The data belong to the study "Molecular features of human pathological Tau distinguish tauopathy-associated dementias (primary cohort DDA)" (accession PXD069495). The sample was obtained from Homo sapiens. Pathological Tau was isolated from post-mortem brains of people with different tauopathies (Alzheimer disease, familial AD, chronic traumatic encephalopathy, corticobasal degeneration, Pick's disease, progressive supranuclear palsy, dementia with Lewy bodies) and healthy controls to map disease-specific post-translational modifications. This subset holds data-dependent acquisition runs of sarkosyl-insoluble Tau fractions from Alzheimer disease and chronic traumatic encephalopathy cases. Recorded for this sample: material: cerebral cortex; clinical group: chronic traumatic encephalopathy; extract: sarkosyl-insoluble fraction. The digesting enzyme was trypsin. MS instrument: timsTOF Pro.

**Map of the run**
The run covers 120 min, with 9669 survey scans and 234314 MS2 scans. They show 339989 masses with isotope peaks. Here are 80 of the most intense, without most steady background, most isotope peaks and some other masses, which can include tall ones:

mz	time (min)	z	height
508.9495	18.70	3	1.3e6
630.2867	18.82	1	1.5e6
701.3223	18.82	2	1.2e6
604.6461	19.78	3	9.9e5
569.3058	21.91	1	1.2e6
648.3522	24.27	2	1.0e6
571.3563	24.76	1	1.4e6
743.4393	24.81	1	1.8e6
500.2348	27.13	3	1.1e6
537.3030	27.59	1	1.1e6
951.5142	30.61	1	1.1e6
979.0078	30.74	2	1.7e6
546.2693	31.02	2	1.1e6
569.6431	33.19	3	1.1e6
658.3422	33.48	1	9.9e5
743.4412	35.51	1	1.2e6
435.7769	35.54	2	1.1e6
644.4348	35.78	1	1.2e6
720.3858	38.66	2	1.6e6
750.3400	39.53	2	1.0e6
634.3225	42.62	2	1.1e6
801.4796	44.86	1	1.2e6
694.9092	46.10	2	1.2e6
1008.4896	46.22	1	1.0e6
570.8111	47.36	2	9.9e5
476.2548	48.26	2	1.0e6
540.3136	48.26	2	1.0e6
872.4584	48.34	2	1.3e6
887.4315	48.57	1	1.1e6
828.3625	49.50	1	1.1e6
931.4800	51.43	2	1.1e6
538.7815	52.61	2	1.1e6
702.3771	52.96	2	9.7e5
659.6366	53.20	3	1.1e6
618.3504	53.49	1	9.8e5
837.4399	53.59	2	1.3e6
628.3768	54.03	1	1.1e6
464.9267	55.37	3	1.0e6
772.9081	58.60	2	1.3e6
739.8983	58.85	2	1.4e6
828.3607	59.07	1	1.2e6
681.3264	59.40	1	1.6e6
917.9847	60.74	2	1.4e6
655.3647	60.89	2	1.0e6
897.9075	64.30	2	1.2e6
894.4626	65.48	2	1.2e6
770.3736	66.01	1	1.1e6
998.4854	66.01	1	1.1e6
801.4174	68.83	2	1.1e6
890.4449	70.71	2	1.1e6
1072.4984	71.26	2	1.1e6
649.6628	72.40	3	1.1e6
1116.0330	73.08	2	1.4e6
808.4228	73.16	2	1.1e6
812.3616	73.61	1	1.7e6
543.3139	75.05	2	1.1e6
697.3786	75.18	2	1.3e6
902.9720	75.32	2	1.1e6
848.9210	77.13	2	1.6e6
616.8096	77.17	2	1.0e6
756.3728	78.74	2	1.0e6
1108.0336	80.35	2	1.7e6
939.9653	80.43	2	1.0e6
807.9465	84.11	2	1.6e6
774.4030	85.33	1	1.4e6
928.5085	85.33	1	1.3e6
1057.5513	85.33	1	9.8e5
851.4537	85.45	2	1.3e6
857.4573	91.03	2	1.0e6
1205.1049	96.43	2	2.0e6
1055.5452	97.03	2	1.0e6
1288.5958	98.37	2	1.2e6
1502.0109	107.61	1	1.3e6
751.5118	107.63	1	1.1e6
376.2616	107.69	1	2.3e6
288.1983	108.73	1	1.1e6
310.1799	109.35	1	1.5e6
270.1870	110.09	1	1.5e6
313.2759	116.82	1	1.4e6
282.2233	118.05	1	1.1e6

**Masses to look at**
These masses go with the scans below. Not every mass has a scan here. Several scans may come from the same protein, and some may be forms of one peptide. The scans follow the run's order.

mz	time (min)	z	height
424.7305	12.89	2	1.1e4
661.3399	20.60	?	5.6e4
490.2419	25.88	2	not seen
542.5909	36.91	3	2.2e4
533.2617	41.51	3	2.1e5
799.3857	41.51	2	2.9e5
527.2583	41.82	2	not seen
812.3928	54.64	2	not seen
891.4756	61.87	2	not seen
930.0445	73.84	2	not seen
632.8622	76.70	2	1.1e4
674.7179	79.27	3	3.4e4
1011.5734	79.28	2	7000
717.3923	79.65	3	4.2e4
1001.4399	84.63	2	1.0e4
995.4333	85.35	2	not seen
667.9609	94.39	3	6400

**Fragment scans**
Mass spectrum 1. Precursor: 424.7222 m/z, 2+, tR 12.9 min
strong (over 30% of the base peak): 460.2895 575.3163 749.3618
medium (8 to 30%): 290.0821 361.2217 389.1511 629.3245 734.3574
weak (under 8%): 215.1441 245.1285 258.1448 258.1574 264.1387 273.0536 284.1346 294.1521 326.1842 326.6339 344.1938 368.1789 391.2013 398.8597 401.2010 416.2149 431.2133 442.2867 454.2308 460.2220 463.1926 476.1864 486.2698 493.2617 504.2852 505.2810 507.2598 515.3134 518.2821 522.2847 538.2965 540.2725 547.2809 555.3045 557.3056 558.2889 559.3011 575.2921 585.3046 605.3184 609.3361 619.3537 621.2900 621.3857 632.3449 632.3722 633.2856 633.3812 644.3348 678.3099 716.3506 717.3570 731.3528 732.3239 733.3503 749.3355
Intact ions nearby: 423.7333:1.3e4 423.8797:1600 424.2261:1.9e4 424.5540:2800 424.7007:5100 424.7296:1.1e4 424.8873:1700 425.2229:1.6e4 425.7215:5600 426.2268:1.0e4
Ranking:
1. VC(+71.04)DVVSR: firm, 98%
Annotated peaks: 245.1285 [y2-17], 290.0821 [int C(+71.04)D], 344.1938 [y3-17], 361.2217 [y3], 389.1511 [b3], 460.2895 [y4], 557.3056 [y5-18], 558.2889 [y5-17], 575.3163 [y5], 731.3528 [y6-18], 749.3618 [y6]

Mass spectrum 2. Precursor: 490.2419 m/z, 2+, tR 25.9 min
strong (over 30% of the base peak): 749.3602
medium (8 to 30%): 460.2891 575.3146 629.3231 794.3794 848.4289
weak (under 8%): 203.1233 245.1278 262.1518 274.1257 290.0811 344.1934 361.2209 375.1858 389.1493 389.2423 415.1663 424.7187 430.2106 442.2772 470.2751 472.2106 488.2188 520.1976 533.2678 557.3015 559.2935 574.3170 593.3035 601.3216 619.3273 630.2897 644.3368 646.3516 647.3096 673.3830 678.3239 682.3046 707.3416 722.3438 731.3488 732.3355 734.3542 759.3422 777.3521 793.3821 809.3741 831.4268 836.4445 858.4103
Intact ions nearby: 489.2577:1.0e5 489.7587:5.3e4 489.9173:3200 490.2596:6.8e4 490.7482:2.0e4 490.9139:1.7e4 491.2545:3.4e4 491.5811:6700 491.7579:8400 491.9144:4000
Compared with scan 1, the neutral mass is about 131.04 Da heavier. The peaks in common include that scan's y3, y4, y5 and y6. Shifted by that mass: scan 1's b3 to 520.1976 (b4 here).
Ranking:
1. MVC(+71.04)DVVSR: firm, 99%
Annotated peaks: 203.1233 [a2], 245.1278 [y2-17], 262.1518 [y2], 290.0811 [int C(+71.04)D], 344.1934 [y3-17], 361.2209 [y3], 375.1858 [y6(2+)], 389.1493 [int VC(+71.04)D], 424.7187 [y7(2+)], 442.2772 [y4-18], 460.2891 [y4], 488.2188 [int VC(+71.04)DV], 520.1976 [b4], 557.3015 [y5-18], 575.3146 [y5], 731.3488 [y6-18], 732.3355 [y6-17], 749.3602 [y6], 848.4289 [y7]

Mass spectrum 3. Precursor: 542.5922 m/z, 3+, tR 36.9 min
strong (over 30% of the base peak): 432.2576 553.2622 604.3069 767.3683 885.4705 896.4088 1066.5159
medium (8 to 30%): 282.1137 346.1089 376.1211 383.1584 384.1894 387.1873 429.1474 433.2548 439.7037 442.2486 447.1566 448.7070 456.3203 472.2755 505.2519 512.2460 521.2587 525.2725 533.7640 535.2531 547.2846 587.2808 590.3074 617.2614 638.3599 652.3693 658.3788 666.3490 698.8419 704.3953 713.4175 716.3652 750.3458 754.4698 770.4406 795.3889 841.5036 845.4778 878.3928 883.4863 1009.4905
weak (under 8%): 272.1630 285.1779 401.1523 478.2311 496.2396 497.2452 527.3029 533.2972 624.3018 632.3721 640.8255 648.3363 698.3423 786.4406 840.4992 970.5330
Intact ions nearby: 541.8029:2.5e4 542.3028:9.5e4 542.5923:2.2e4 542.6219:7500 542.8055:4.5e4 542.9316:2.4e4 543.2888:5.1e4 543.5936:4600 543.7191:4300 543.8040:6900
Ranking:
1. (+27.99)-AMDTLGIEYGDKER: good, 85%
2. anything else: speculative, 15%
Annotated peaks: 272.1630 [int TLG], 346.1089 [b3], 384.1894 [y6(2+)], 387.1873 [int DTLG], 429.1474 [b4-18], 432.2576 [y3], 439.7037 [y7-18(2+)], 447.1566 [b4], 448.7070 [y7(2+)], 496.2396 [y8-18(2+)], 505.2519 [y8(2+)], 533.7640 [y9(2+)], 547.2846 [y4], 587.2808 [y5-17], 590.3074 [y10(2+)], 604.3069 [y5], 617.2614 [b6], 640.8255 [y11(2+)], 698.3423 [y12(2+)], 698.8419 [y12(2+)+i], 750.3458 [y6-17], 767.3683 [y6], 878.3928 [y7-18], 896.4088 [y7], 1009.4905 [y8], 1066.5159 [y9]

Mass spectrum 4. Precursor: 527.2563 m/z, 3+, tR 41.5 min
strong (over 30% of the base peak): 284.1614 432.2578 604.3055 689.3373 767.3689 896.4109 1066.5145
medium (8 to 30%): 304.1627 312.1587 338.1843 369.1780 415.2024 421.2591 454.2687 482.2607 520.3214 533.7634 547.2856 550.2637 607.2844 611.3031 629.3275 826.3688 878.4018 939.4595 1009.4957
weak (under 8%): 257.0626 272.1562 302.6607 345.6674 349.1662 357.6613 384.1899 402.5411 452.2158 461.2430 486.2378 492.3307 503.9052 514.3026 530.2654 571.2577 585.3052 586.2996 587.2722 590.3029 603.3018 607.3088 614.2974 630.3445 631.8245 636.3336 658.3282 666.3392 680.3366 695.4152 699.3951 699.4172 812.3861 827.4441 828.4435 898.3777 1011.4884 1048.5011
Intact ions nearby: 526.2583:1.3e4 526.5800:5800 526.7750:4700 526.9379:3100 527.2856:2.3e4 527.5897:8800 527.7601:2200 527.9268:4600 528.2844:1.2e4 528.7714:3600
Against scan 3, this peptide measures about 46.01 Da lighter. Shared peaks include that scan's y5, y6, y6(2+), y7, y8, y9, y9(2+) and y10(2+). Moved by the same mass: scan 3's b6 to 571.2577.
Ranking:
1. AMDT(-18.01)LGIEYGDKER: good, 85%
2. anything else: speculative, 15%
Annotated peaks: 302.6607 [y5(2+)], 304.1627 [y2], 312.1587 [int DT(-18.01)L], 369.1780 [int DT(-18.01)LG], 384.1899 [y6(2+)], 432.2578 [y3], 530.2654 [y4-17], 533.7634 [y9(2+)], 547.2856 [y4], 571.2577 [b6], 586.2996 [y5-18], 587.2722 [y5-17], 590.3029 [y10(2+)], 604.3055 [y5], 631.8245 [y11(2+)], 666.3392 [b7-18], 680.3366 [y12-18(2+)], 689.3373 [y12(2+)], 767.3689 [y6], 878.4018 [y7-18], 896.4109 [y7], 1009.4957 [y8], 1048.5011 [y9-18], 1066.5145 [y9]

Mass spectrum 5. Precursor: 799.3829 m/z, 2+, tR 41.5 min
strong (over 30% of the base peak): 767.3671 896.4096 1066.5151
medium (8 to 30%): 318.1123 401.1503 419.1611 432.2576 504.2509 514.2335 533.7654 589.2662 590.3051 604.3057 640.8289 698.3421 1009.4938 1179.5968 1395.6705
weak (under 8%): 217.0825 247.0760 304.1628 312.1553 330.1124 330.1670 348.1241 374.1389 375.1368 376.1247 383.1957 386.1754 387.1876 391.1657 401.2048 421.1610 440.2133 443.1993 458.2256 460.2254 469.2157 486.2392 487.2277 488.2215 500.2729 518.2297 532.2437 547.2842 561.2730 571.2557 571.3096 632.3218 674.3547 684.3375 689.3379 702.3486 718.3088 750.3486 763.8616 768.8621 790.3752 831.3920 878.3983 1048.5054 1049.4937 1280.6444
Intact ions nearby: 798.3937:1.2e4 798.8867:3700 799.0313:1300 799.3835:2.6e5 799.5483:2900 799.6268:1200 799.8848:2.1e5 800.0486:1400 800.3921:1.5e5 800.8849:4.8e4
Relative to scan 4, the neutral mass is about 18.00 Da heavier. Shared peaks include that scan's y4, y5, y6, y7, y8, y9, y9(2+) and y10(2+). Shifted by that mass, divided by the ion's charge: scan 4's b6 to 589.2662, y11(2+) to 640.8289, y12(2+) to 698.3421.
Ranking:
1. AMDTLGIEYGDKER: firm, 99%
Annotated peaks: 217.0825 [int DT], 247.0760 [int MD], 304.1628 [y2], 312.1553 [int DTL-18], 318.1123 [b3], 330.1124 [int MDT-18], 330.1670 [int DTL], 348.1241 [int MDT], 387.1876 [int DTLG], 391.1657 [a4], 401.1503 [b4-18], 419.1611 [b4], 432.2576 [y3], 504.2509 [a5], 514.2335 [b5-18], 532.2437 [b5], 533.7654 [y9(2+)], 547.2842 [y4], 561.2730 [a6], 571.2557 [b6-18], 589.2662 [b6], 590.3051 [y10(2+)], 604.3057 [y5], 632.3218 [y11-17(2+)], 640.8289 [y11(2+)], 674.3547 [a7], 684.3375 [b7-18], 689.3379 [y12-18(2+)], 698.3421 [y12(2+)], 702.3486 [b7], 750.3486 [y6-17], 763.8616 [y13(2+)], 767.3671 [y6], 790.3752 [precursor-18(2+)], 831.3920 [b8], 878.3983 [y7-18], 896.4096 [y7], 1009.4938 [y8], 1048.5054 [y9-18], 1049.4937 [y9-17], 1066.5151 [y9], 1179.5968 [y10], 1280.6444 [y11], 1395.6705 [y12]

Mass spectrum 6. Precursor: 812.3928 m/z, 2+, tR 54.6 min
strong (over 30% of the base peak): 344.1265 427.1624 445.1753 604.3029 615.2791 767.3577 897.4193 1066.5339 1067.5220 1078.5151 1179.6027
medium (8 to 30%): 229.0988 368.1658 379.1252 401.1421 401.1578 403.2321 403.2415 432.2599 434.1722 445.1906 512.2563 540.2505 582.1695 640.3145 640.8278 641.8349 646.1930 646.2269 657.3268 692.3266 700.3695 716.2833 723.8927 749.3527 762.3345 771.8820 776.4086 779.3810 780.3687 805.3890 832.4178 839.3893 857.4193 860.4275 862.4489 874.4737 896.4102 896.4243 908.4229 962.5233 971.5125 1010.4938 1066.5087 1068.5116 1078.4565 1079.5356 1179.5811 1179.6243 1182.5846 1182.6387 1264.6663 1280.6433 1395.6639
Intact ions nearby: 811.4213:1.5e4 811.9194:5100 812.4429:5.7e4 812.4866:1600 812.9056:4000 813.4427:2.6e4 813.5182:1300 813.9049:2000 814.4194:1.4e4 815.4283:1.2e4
Compared with scan 5, the neutral mass is about 26.02 Da heavier. Shared peaks include that scan's y5, y6, y7, y9, y10, y11, y11(2+) and y12. Shifted by that mass: scan 5's b3 to 344.1265, b4 to 445.1753, b6 to 615.2791, b8 to 857.4193.
Ranking:
1. (+26.02)-AMDTLGIEYGDKER: good, 85%
2. anything else: speculative, 15%
Annotated peaks: 229.0988 [b2], 344.1265 [b3], 427.1624 [b4-18], 432.2599 [y3], 445.1753 [b4], 540.2505 [b5-18], 604.3029 [y5], 615.2791 [b6], 640.8278 [y11(2+)], 749.3527 [y6-18], 767.3577 [y6], 839.3893 [b8-18], 857.4193 [b8], 896.4102 [y7], 1066.5087 [y9], 1179.6027 [y10], 1280.6433 [y11], 1395.6639 [y12]

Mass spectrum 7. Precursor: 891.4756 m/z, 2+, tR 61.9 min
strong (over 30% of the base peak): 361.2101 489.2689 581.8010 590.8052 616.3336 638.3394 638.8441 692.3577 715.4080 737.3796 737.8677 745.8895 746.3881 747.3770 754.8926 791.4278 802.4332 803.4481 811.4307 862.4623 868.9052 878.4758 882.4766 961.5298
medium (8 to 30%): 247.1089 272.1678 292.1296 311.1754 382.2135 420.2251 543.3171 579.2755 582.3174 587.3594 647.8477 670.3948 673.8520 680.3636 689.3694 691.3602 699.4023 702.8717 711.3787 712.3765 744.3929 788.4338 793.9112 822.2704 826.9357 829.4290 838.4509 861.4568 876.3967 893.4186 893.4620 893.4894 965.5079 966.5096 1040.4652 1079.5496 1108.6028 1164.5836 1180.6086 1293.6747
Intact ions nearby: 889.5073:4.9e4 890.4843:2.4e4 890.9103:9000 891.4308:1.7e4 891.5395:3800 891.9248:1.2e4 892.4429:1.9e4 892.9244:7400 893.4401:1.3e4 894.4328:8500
Ranking:
1. QYKPVVYSNTIQSLAA: firm, 99%
Annotated peaks: 292.1296 [b2], 361.2101 [y4], 420.2251 [b3], 489.2689 [y5], 581.8010 [b10-18(2+)], 590.8052 [b10(2+)], 616.3336 [b5], 638.3394 [b11-18(2+)], 638.8441 [b11-17(2+)], 702.8717 [b12-17(2+)], 711.3787 [b12(2+)], 715.4080 [b6], 745.8895 [b13-18(2+)], 746.3881 [b13-17(2+)], 754.8926 [b13(2+)], 802.4332 [b14-18(2+)], 811.4307 [b14(2+)], 838.4509 [b15-17(2+)], 861.4568 [b7-17], 878.4758 [b7], 882.4766 [precursor-18(2+)], 965.5079 [b8], 966.5096 [b8+i], 1079.5496 [b9], 1180.6086 [b10], 1293.6747 [b11]

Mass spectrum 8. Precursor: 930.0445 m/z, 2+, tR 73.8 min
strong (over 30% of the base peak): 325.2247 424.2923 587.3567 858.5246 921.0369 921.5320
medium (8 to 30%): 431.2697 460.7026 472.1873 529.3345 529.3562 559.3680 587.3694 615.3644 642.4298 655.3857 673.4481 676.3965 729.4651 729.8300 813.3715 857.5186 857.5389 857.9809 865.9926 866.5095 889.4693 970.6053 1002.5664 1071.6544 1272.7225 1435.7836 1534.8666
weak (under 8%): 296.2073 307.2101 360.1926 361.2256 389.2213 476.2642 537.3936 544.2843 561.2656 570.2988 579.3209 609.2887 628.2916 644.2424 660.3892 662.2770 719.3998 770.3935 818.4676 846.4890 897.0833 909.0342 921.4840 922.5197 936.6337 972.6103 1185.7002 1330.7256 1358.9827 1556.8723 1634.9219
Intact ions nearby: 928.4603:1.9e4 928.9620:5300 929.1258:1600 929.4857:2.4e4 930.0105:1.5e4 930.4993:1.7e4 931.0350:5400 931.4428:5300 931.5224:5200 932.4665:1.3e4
Ranking:
1. KPVVYSNTIQSLAAIVR: firm, 99%
Annotated peaks: 307.2101 [b3-18], 325.2247 [b3], 424.2923 [b4], 529.3562 [y5], 587.3567 [b5], 642.4298 [y6], 729.4651 [y7], 857.5186 [y8], 865.9926 [y16(2+)], 889.4693 [b8], 921.0369 [precursor-18(2+)], 921.5320 [precursor-17(2+)], 970.6053 [y9], 1002.5664 [b9], 1071.6544 [y10], 1185.7002 [y11], 1272.7225 [y12], 1330.7256 [b12], 1435.7836 [y13], 1534.8666 [y14]

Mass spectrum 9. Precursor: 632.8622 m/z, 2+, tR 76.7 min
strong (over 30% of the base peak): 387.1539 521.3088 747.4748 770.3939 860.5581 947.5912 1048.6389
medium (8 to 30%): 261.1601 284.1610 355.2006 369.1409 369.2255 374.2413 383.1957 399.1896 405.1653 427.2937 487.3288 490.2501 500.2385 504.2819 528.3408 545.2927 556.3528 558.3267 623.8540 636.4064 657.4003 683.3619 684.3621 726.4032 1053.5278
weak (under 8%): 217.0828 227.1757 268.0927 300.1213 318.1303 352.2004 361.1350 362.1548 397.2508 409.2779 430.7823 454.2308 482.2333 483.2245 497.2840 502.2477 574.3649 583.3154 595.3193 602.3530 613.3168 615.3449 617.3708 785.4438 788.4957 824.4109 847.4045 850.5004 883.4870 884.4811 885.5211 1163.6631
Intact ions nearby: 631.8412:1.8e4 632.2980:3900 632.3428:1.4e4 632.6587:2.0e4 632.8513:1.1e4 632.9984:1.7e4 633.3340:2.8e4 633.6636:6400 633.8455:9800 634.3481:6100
Ranking:
1. TDTSIILFLNK: firm, 99%
Annotated peaks: 217.0828 [b2], 227.1757 [int II], 261.1601 [y2], 300.1213 [b3-18], 318.1303 [b3], 374.2413 [y3], 387.1539 [b4-18], 405.1653 [b4], 427.2937 [int SIIL], 430.7823 [y7(2+)], 487.3288 [int IILF], 500.2385 [b5-18], 504.2819 [y4-17], 521.3088 [y4], 613.3168 [b6-18], 617.3708 [y5-17], 623.8540 [precursor-18(2+)], 726.4032 [b7-18], 747.4748 [y6], 860.5581 [y7], 947.5912 [y8], 1048.6389 [y9], 1163.6631 [y10]

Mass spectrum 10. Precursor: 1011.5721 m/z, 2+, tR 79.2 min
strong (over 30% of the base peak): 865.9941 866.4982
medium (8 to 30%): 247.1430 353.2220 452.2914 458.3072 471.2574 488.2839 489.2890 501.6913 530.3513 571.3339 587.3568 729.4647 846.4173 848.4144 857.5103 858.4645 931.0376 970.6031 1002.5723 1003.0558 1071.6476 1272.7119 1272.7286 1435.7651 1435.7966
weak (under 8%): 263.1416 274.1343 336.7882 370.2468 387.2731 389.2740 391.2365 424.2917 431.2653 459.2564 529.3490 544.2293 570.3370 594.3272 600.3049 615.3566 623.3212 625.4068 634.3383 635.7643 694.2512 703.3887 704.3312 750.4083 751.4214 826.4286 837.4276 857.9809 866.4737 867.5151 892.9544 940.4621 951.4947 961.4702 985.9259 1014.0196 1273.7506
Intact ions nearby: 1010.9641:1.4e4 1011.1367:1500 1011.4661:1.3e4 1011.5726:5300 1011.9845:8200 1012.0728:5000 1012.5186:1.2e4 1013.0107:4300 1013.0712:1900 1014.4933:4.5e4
Compared with scan 8, the neutral mass is about 163.06 Da heavier. The peaks in common include that scan's y5, y7, y8, y9, y10, y12, y13 and y16(2+). Shifted by that mass: scan 8's b3 to 488.2839 (b4 here), b4 to 587.3568 (b5 here), b5 to 750.4083 (b6 here).
Ranking:
1. YKPVVYSNTIQSLAAIVR: firm, 99%
Annotated peaks: 263.1416 [int VY], 370.2468 [y3-17], 387.2731 [y3], 424.2917 [int KPVV], 458.3072 [y4], 471.2574 [b4-17], 488.2839 [b4], 529.3490 [y5], 570.3370 [b5-17], 587.3568 [b5], 625.4068 [y6-17], 729.4647 [y7], 750.4083 [b6], 857.5103 [y8], 865.9941 [y16(2+)], 866.4737 [b16-17(2+)], 866.4982 [y16(2+)+i], 951.4947 [b8], 970.6031 [y9], 1002.5723 [precursor-18(2+)], 1003.0558 [precursor-17(2+)], 1071.6476 [y10], 1272.7286 [y12], 1435.7966 [y13]

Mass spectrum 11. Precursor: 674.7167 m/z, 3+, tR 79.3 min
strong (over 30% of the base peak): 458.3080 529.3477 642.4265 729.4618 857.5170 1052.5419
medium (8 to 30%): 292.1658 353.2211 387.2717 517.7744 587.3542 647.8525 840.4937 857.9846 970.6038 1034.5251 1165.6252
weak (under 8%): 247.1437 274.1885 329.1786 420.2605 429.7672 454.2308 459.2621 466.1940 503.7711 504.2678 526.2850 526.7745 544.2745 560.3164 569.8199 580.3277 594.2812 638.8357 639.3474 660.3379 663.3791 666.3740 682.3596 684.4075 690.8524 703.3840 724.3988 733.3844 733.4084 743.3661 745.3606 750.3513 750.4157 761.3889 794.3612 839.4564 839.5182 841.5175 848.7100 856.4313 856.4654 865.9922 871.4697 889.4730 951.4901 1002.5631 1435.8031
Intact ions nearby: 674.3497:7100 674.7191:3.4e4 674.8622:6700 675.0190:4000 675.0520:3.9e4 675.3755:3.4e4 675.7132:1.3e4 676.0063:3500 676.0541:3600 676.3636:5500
The same neutral mass as scan 10, in a different charge state and at about the same time. Shared peaks include scan 10's b8, y3, y4, y5, y7, y8, y9 and y16(2+).
Ranking:
1. YKPVVYSNTIQSLAAIVR: firm, 99%
Annotated peaks: 274.1885 [y2], 292.1658 [b2], 387.2717 [y3], 420.2605 [y8-18(2+)], 458.3080 [y4], 459.2621 [int PVVY], 466.1940 [int YSNT], 517.7744 [b9-18(2+)], 526.7745 [b9(2+)], 529.3477 [y5], 587.3542 [b5], 638.8357 [b11-17(2+)], 642.4265 [y6], 660.3379 [int PVVYSN], 729.4618 [y7], 733.3844 [b6-17], 750.4157 [b6], 840.4937 [y8-17], 857.5170 [y8], 865.9922 [y16(2+)], 951.4901 [b8], 970.6038 [y9], 1034.5251 [b9-18], 1052.5419 [b9], 1165.6252 [b10]

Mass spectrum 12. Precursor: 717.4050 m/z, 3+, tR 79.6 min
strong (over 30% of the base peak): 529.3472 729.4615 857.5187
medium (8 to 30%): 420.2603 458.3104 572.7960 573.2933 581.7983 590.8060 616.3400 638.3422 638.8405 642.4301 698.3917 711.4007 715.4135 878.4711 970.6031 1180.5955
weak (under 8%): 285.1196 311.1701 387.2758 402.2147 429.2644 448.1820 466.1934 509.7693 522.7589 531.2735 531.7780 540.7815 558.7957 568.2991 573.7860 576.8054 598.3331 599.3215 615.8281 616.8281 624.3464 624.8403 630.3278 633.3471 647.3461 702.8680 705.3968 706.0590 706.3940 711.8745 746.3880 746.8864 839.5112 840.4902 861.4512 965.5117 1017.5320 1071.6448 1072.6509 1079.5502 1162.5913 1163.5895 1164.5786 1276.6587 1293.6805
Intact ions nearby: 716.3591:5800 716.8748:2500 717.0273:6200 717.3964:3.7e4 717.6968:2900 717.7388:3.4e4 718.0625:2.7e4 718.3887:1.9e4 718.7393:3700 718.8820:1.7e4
Relative to scan 10, the neutral mass is about 128.06 Da heavier. The peaks in common include scan 10's y3, y4, y5, y7, y8, y9 and y10. Moved by the same mass: that scan's b4 to 616.3400 (b5 here), b5 to 715.4135 (b6 here), b6 to 878.4711 (b7 here), b8 to 1079.5502 (b9 here).
Ranking:
1. QYKPVVYSNTIQSLAAIVR: firm, 99%
Annotated peaks: 387.2758 [y3], 402.2147 [b3-18], 420.2603 [y8-18(2+)], 429.2644 [y8(2+)], 458.3104 [y4], 466.1934 [int YSNT], 529.3472 [y5], 531.2735 [b9-18(2+)], 581.7983 [b10-18(2+)], 590.8060 [b10(2+)], 598.3331 [b5-18], 599.3215 [b5-17], 616.3400 [b5], 638.3422 [b11-18(2+)], 638.8405 [b11-17(2+)], 642.4301 [y6], 647.3461 [b11(2+)], 698.3917 [b6-17], 702.8680 [b12-17(2+)], 711.4007 [precursor-18(3+)], 715.4135 [b6], 729.4615 [y7], 746.3880 [b13-17(2+)], 746.8864 [b13-17(2+)+i], 839.5112 [y8-18], 840.4902 [y8-17], 857.5187 [y8], 861.4512 [b7-17], 878.4711 [b7], 965.5117 [b8], 970.6031 [y9], 1071.6448 [y10], 1072.6509 [y10+i], 1079.5502 [b9], 1162.5913 [b10-18], 1163.5895 [b10-17], 1180.5955 [b10], 1276.6587 [b11-17], 1293.6805 [b11]

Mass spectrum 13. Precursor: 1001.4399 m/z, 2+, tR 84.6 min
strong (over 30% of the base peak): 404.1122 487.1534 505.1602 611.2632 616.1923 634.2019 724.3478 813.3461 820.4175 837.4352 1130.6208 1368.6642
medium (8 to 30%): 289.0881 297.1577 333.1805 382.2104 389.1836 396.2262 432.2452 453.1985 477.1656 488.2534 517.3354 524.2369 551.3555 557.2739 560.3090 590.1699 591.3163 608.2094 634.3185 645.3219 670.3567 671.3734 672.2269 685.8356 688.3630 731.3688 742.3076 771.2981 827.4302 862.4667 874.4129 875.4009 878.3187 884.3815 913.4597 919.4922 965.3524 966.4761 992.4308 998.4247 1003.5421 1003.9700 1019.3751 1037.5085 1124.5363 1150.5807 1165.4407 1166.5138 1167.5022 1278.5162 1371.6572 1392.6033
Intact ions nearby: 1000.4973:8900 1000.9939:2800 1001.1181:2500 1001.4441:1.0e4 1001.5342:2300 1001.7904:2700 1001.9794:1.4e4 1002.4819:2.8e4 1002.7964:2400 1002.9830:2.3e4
Ranking:
1. (+27.99)-MEDTEPFSAELLSAMM(+15.99)R: tentative, 55%
2. (+27.99)-MEDTEPFSAELLSAM(+15.99)MR: speculative, 35%
Same sequence; the site is what is uncertain.
Annotated peaks (top candidate): 289.0881 [b2], 404.1122 [b3], 453.1985 [y3], 477.1656 [a4], 487.1534 [b4-18], 505.1602 [b4], 524.2369 [y4], 611.2632 [y5], 616.1923 [b5-18], 634.2019 [b5], 645.3219 [int PFSAEL], 724.3478 [y6], 820.4175 [y7-17], 837.4352 [y7], 878.3187 [b7], 965.3524 [b8], 966.4761 [y8], 992.4308 [precursor-18(2+)], 1037.5085 [y9], 1124.5363 [y10], 1165.4407 [b10], 1278.5162 [b11], 1368.6642 [y12]

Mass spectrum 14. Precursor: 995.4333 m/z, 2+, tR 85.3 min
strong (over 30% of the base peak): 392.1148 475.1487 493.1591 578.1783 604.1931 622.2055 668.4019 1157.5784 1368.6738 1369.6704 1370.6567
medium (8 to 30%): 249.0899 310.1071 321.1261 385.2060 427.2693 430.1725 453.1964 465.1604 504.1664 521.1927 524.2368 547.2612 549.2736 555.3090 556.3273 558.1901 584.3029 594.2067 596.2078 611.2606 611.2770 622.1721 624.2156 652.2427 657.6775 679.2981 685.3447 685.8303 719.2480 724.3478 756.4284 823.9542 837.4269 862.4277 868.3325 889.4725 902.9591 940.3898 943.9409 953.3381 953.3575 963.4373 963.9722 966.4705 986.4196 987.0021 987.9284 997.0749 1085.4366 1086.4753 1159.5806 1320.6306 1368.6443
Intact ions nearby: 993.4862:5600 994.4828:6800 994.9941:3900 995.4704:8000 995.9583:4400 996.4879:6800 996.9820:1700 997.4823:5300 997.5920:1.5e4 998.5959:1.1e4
Ranking:
1. M(+15.99)EDTEPFSAELLSAMM(+15.99)R: tentative, 55%
2. M(+15.99)EDTEPFSAELLSAM(+15.99)MR: tentative, 45%
Same sequence; the site is what is uncertain.
Annotated peaks (top candidate): 249.0899 [a2], 392.1148 [b3], 453.1964 [y3], 475.1487 [b4-18], 493.1591 [b4], 524.2368 [y4], 594.2067 [a5], 604.1931 [b5-18], 611.2606 [y5], 622.2055 [b5], 719.2480 [b6], 724.3478 [y6], 837.4269 [y7], 953.3575 [b8], 963.4373 [precursor-64(2+)], 966.4705 [y8], 986.4196 [precursor-18(2+)], 1368.6738 [y12], 1369.6704 [y12+i]

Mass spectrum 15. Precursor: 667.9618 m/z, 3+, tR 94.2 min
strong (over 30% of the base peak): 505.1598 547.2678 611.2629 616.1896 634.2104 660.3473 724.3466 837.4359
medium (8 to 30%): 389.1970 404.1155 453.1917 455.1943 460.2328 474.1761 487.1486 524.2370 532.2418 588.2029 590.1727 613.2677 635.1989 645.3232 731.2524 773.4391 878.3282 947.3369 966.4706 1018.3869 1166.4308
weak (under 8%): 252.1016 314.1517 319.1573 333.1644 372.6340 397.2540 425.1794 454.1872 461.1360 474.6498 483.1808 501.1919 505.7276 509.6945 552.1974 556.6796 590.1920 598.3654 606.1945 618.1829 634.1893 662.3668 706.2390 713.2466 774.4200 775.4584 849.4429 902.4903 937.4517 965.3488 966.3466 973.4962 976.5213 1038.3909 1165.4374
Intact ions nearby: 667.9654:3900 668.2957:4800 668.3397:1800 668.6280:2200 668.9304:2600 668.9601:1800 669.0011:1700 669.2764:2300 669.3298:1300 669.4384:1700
Ranking:
1. (+27.99)-MEDTEPFSAELLSAM(+15.99)MR: tentative, 45%
2. (+27.99)-MEDTEPFSAELLSAMM(+15.99)R: tentative, 40%
Same sequence; the site is what is uncertain.
Annotated peaks (top candidate): 389.1970 [y3-64], 404.1155 [b3], 453.1917 [y3], 460.2328 [y4-64], 487.1486 [b4-18], 505.1598 [b4], 524.2370 [y4], 532.2418 [int PFSAE], 547.2678 [y5-64], 611.2629 [y5], 616.1896 [b5-18], 634.2104 [b5], 645.3232 [int PFSAEL], 660.3473 [y6-64], 713.2466 [b6-18], 724.3466 [y6], 731.2524 [b6], 773.4391 [y7-64], 837.4359 [y7], 878.3282 [b7], 947.3369 [b8-18], 965.3488 [b8], 966.3466 [b8+i], 966.4706 [y8], 1018.3869 [b9-18], 1165.4374 [b10], 1166.4308 [b10+i]

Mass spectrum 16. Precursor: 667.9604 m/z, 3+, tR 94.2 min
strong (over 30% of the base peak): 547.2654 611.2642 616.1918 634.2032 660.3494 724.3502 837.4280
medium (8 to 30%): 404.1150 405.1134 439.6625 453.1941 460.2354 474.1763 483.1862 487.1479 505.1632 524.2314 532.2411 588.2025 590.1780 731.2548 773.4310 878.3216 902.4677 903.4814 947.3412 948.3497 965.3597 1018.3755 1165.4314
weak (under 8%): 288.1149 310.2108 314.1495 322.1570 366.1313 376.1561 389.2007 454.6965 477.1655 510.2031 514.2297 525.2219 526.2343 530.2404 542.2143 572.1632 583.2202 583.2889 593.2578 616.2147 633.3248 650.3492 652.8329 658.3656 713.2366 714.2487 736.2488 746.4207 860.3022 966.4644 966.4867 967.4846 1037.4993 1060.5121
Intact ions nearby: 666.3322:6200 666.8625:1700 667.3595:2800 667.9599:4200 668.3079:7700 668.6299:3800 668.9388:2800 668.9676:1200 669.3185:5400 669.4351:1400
Ranking:
1. (+27.99)-MEDTEPFSAELLSAMM(+15.99)R: fair, 75%
2. (+27.99)-MEDTEPFSAELLSAM(+15.99)MR: speculative, 15%
3. anything else: speculative, 10%
Same sequence; the site is what is uncertain.
Annotated peaks (top candidate): 322.1570 [y2], 404.1150 [b3], 453.1941 [y3], 460.2354 [y4-64], 477.1655 [a4], 487.1479 [b4-18], 505.1632 [b4], 524.2314 [y4], 532.2411 [int PFSAE], 547.2654 [y5-64], 593.2578 [y5-18], 611.2642 [y5], 616.1918 [b5-18], 634.2032 [b5], 660.3494 [y6-64], 713.2366 [b6-18], 724.3502 [y6], 731.2548 [b6], 773.4310 [y7-64], 837.4280 [y7], 860.3022 [b7-18], 878.3216 [b7], 947.3412 [b8-18], 965.3597 [b8], 966.4644 [y8], 1018.3755 [b9-18], 1037.4993 [y9], 1165.4314 [b10]

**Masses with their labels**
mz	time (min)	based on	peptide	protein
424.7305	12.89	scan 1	VC(+71.04)DVVSR	GNAO1
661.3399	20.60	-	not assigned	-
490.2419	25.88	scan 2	MVC(+71.04)DVVSR	GNAO1
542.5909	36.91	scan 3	(+27.99)-AMDTLGIEYGDKER	GNAO1
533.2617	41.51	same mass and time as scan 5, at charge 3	AMDTLGIEYGDKER	GNAO1
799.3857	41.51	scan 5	AMDTLGIEYGDKER	GNAO1
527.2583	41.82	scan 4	AMDT(-18.01)LGIEYGDKER	GNAO1
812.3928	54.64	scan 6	(+26.02)-AMDTLGIEYGDKER	GNAO1
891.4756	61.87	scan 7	QYKPVVYSNTIQSLAA	GNAO1
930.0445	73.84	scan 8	KPVVYSNTIQSLAAIVR	GNAO1
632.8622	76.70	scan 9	TDTSIILFLNK	a variant or close relative of GNAO1
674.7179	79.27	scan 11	YKPVVYSNTIQSLAAIVR	GNAO1
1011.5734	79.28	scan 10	YKPVVYSNTIQSLAAIVR	GNAO1
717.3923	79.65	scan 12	QYKPVVYSNTIQSLAAIVR	GNAO1
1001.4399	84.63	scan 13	(+27.99)-MEDTEPFSAELLSAMM(+15.99)R (site uncertain)	GNAO1
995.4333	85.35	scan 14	M(+15.99)EDTEPFSAELLSAMM(+15.99)R (site uncertain)	GNAO1
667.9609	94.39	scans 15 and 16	(+27.99)-MEDTEPFSAELLSAMM(+15.99)R (site uncertain)	GNAO1

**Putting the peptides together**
- Scans 1, 2, 3, 4, 5, 6, 7, 8, 9, 10, 11, 12, 13, 14, 15 and 16: 9 peptides of Guanine nucleotide-binding protein G(o) subunit alpha (GNAO1, P09471) or of its close relatives.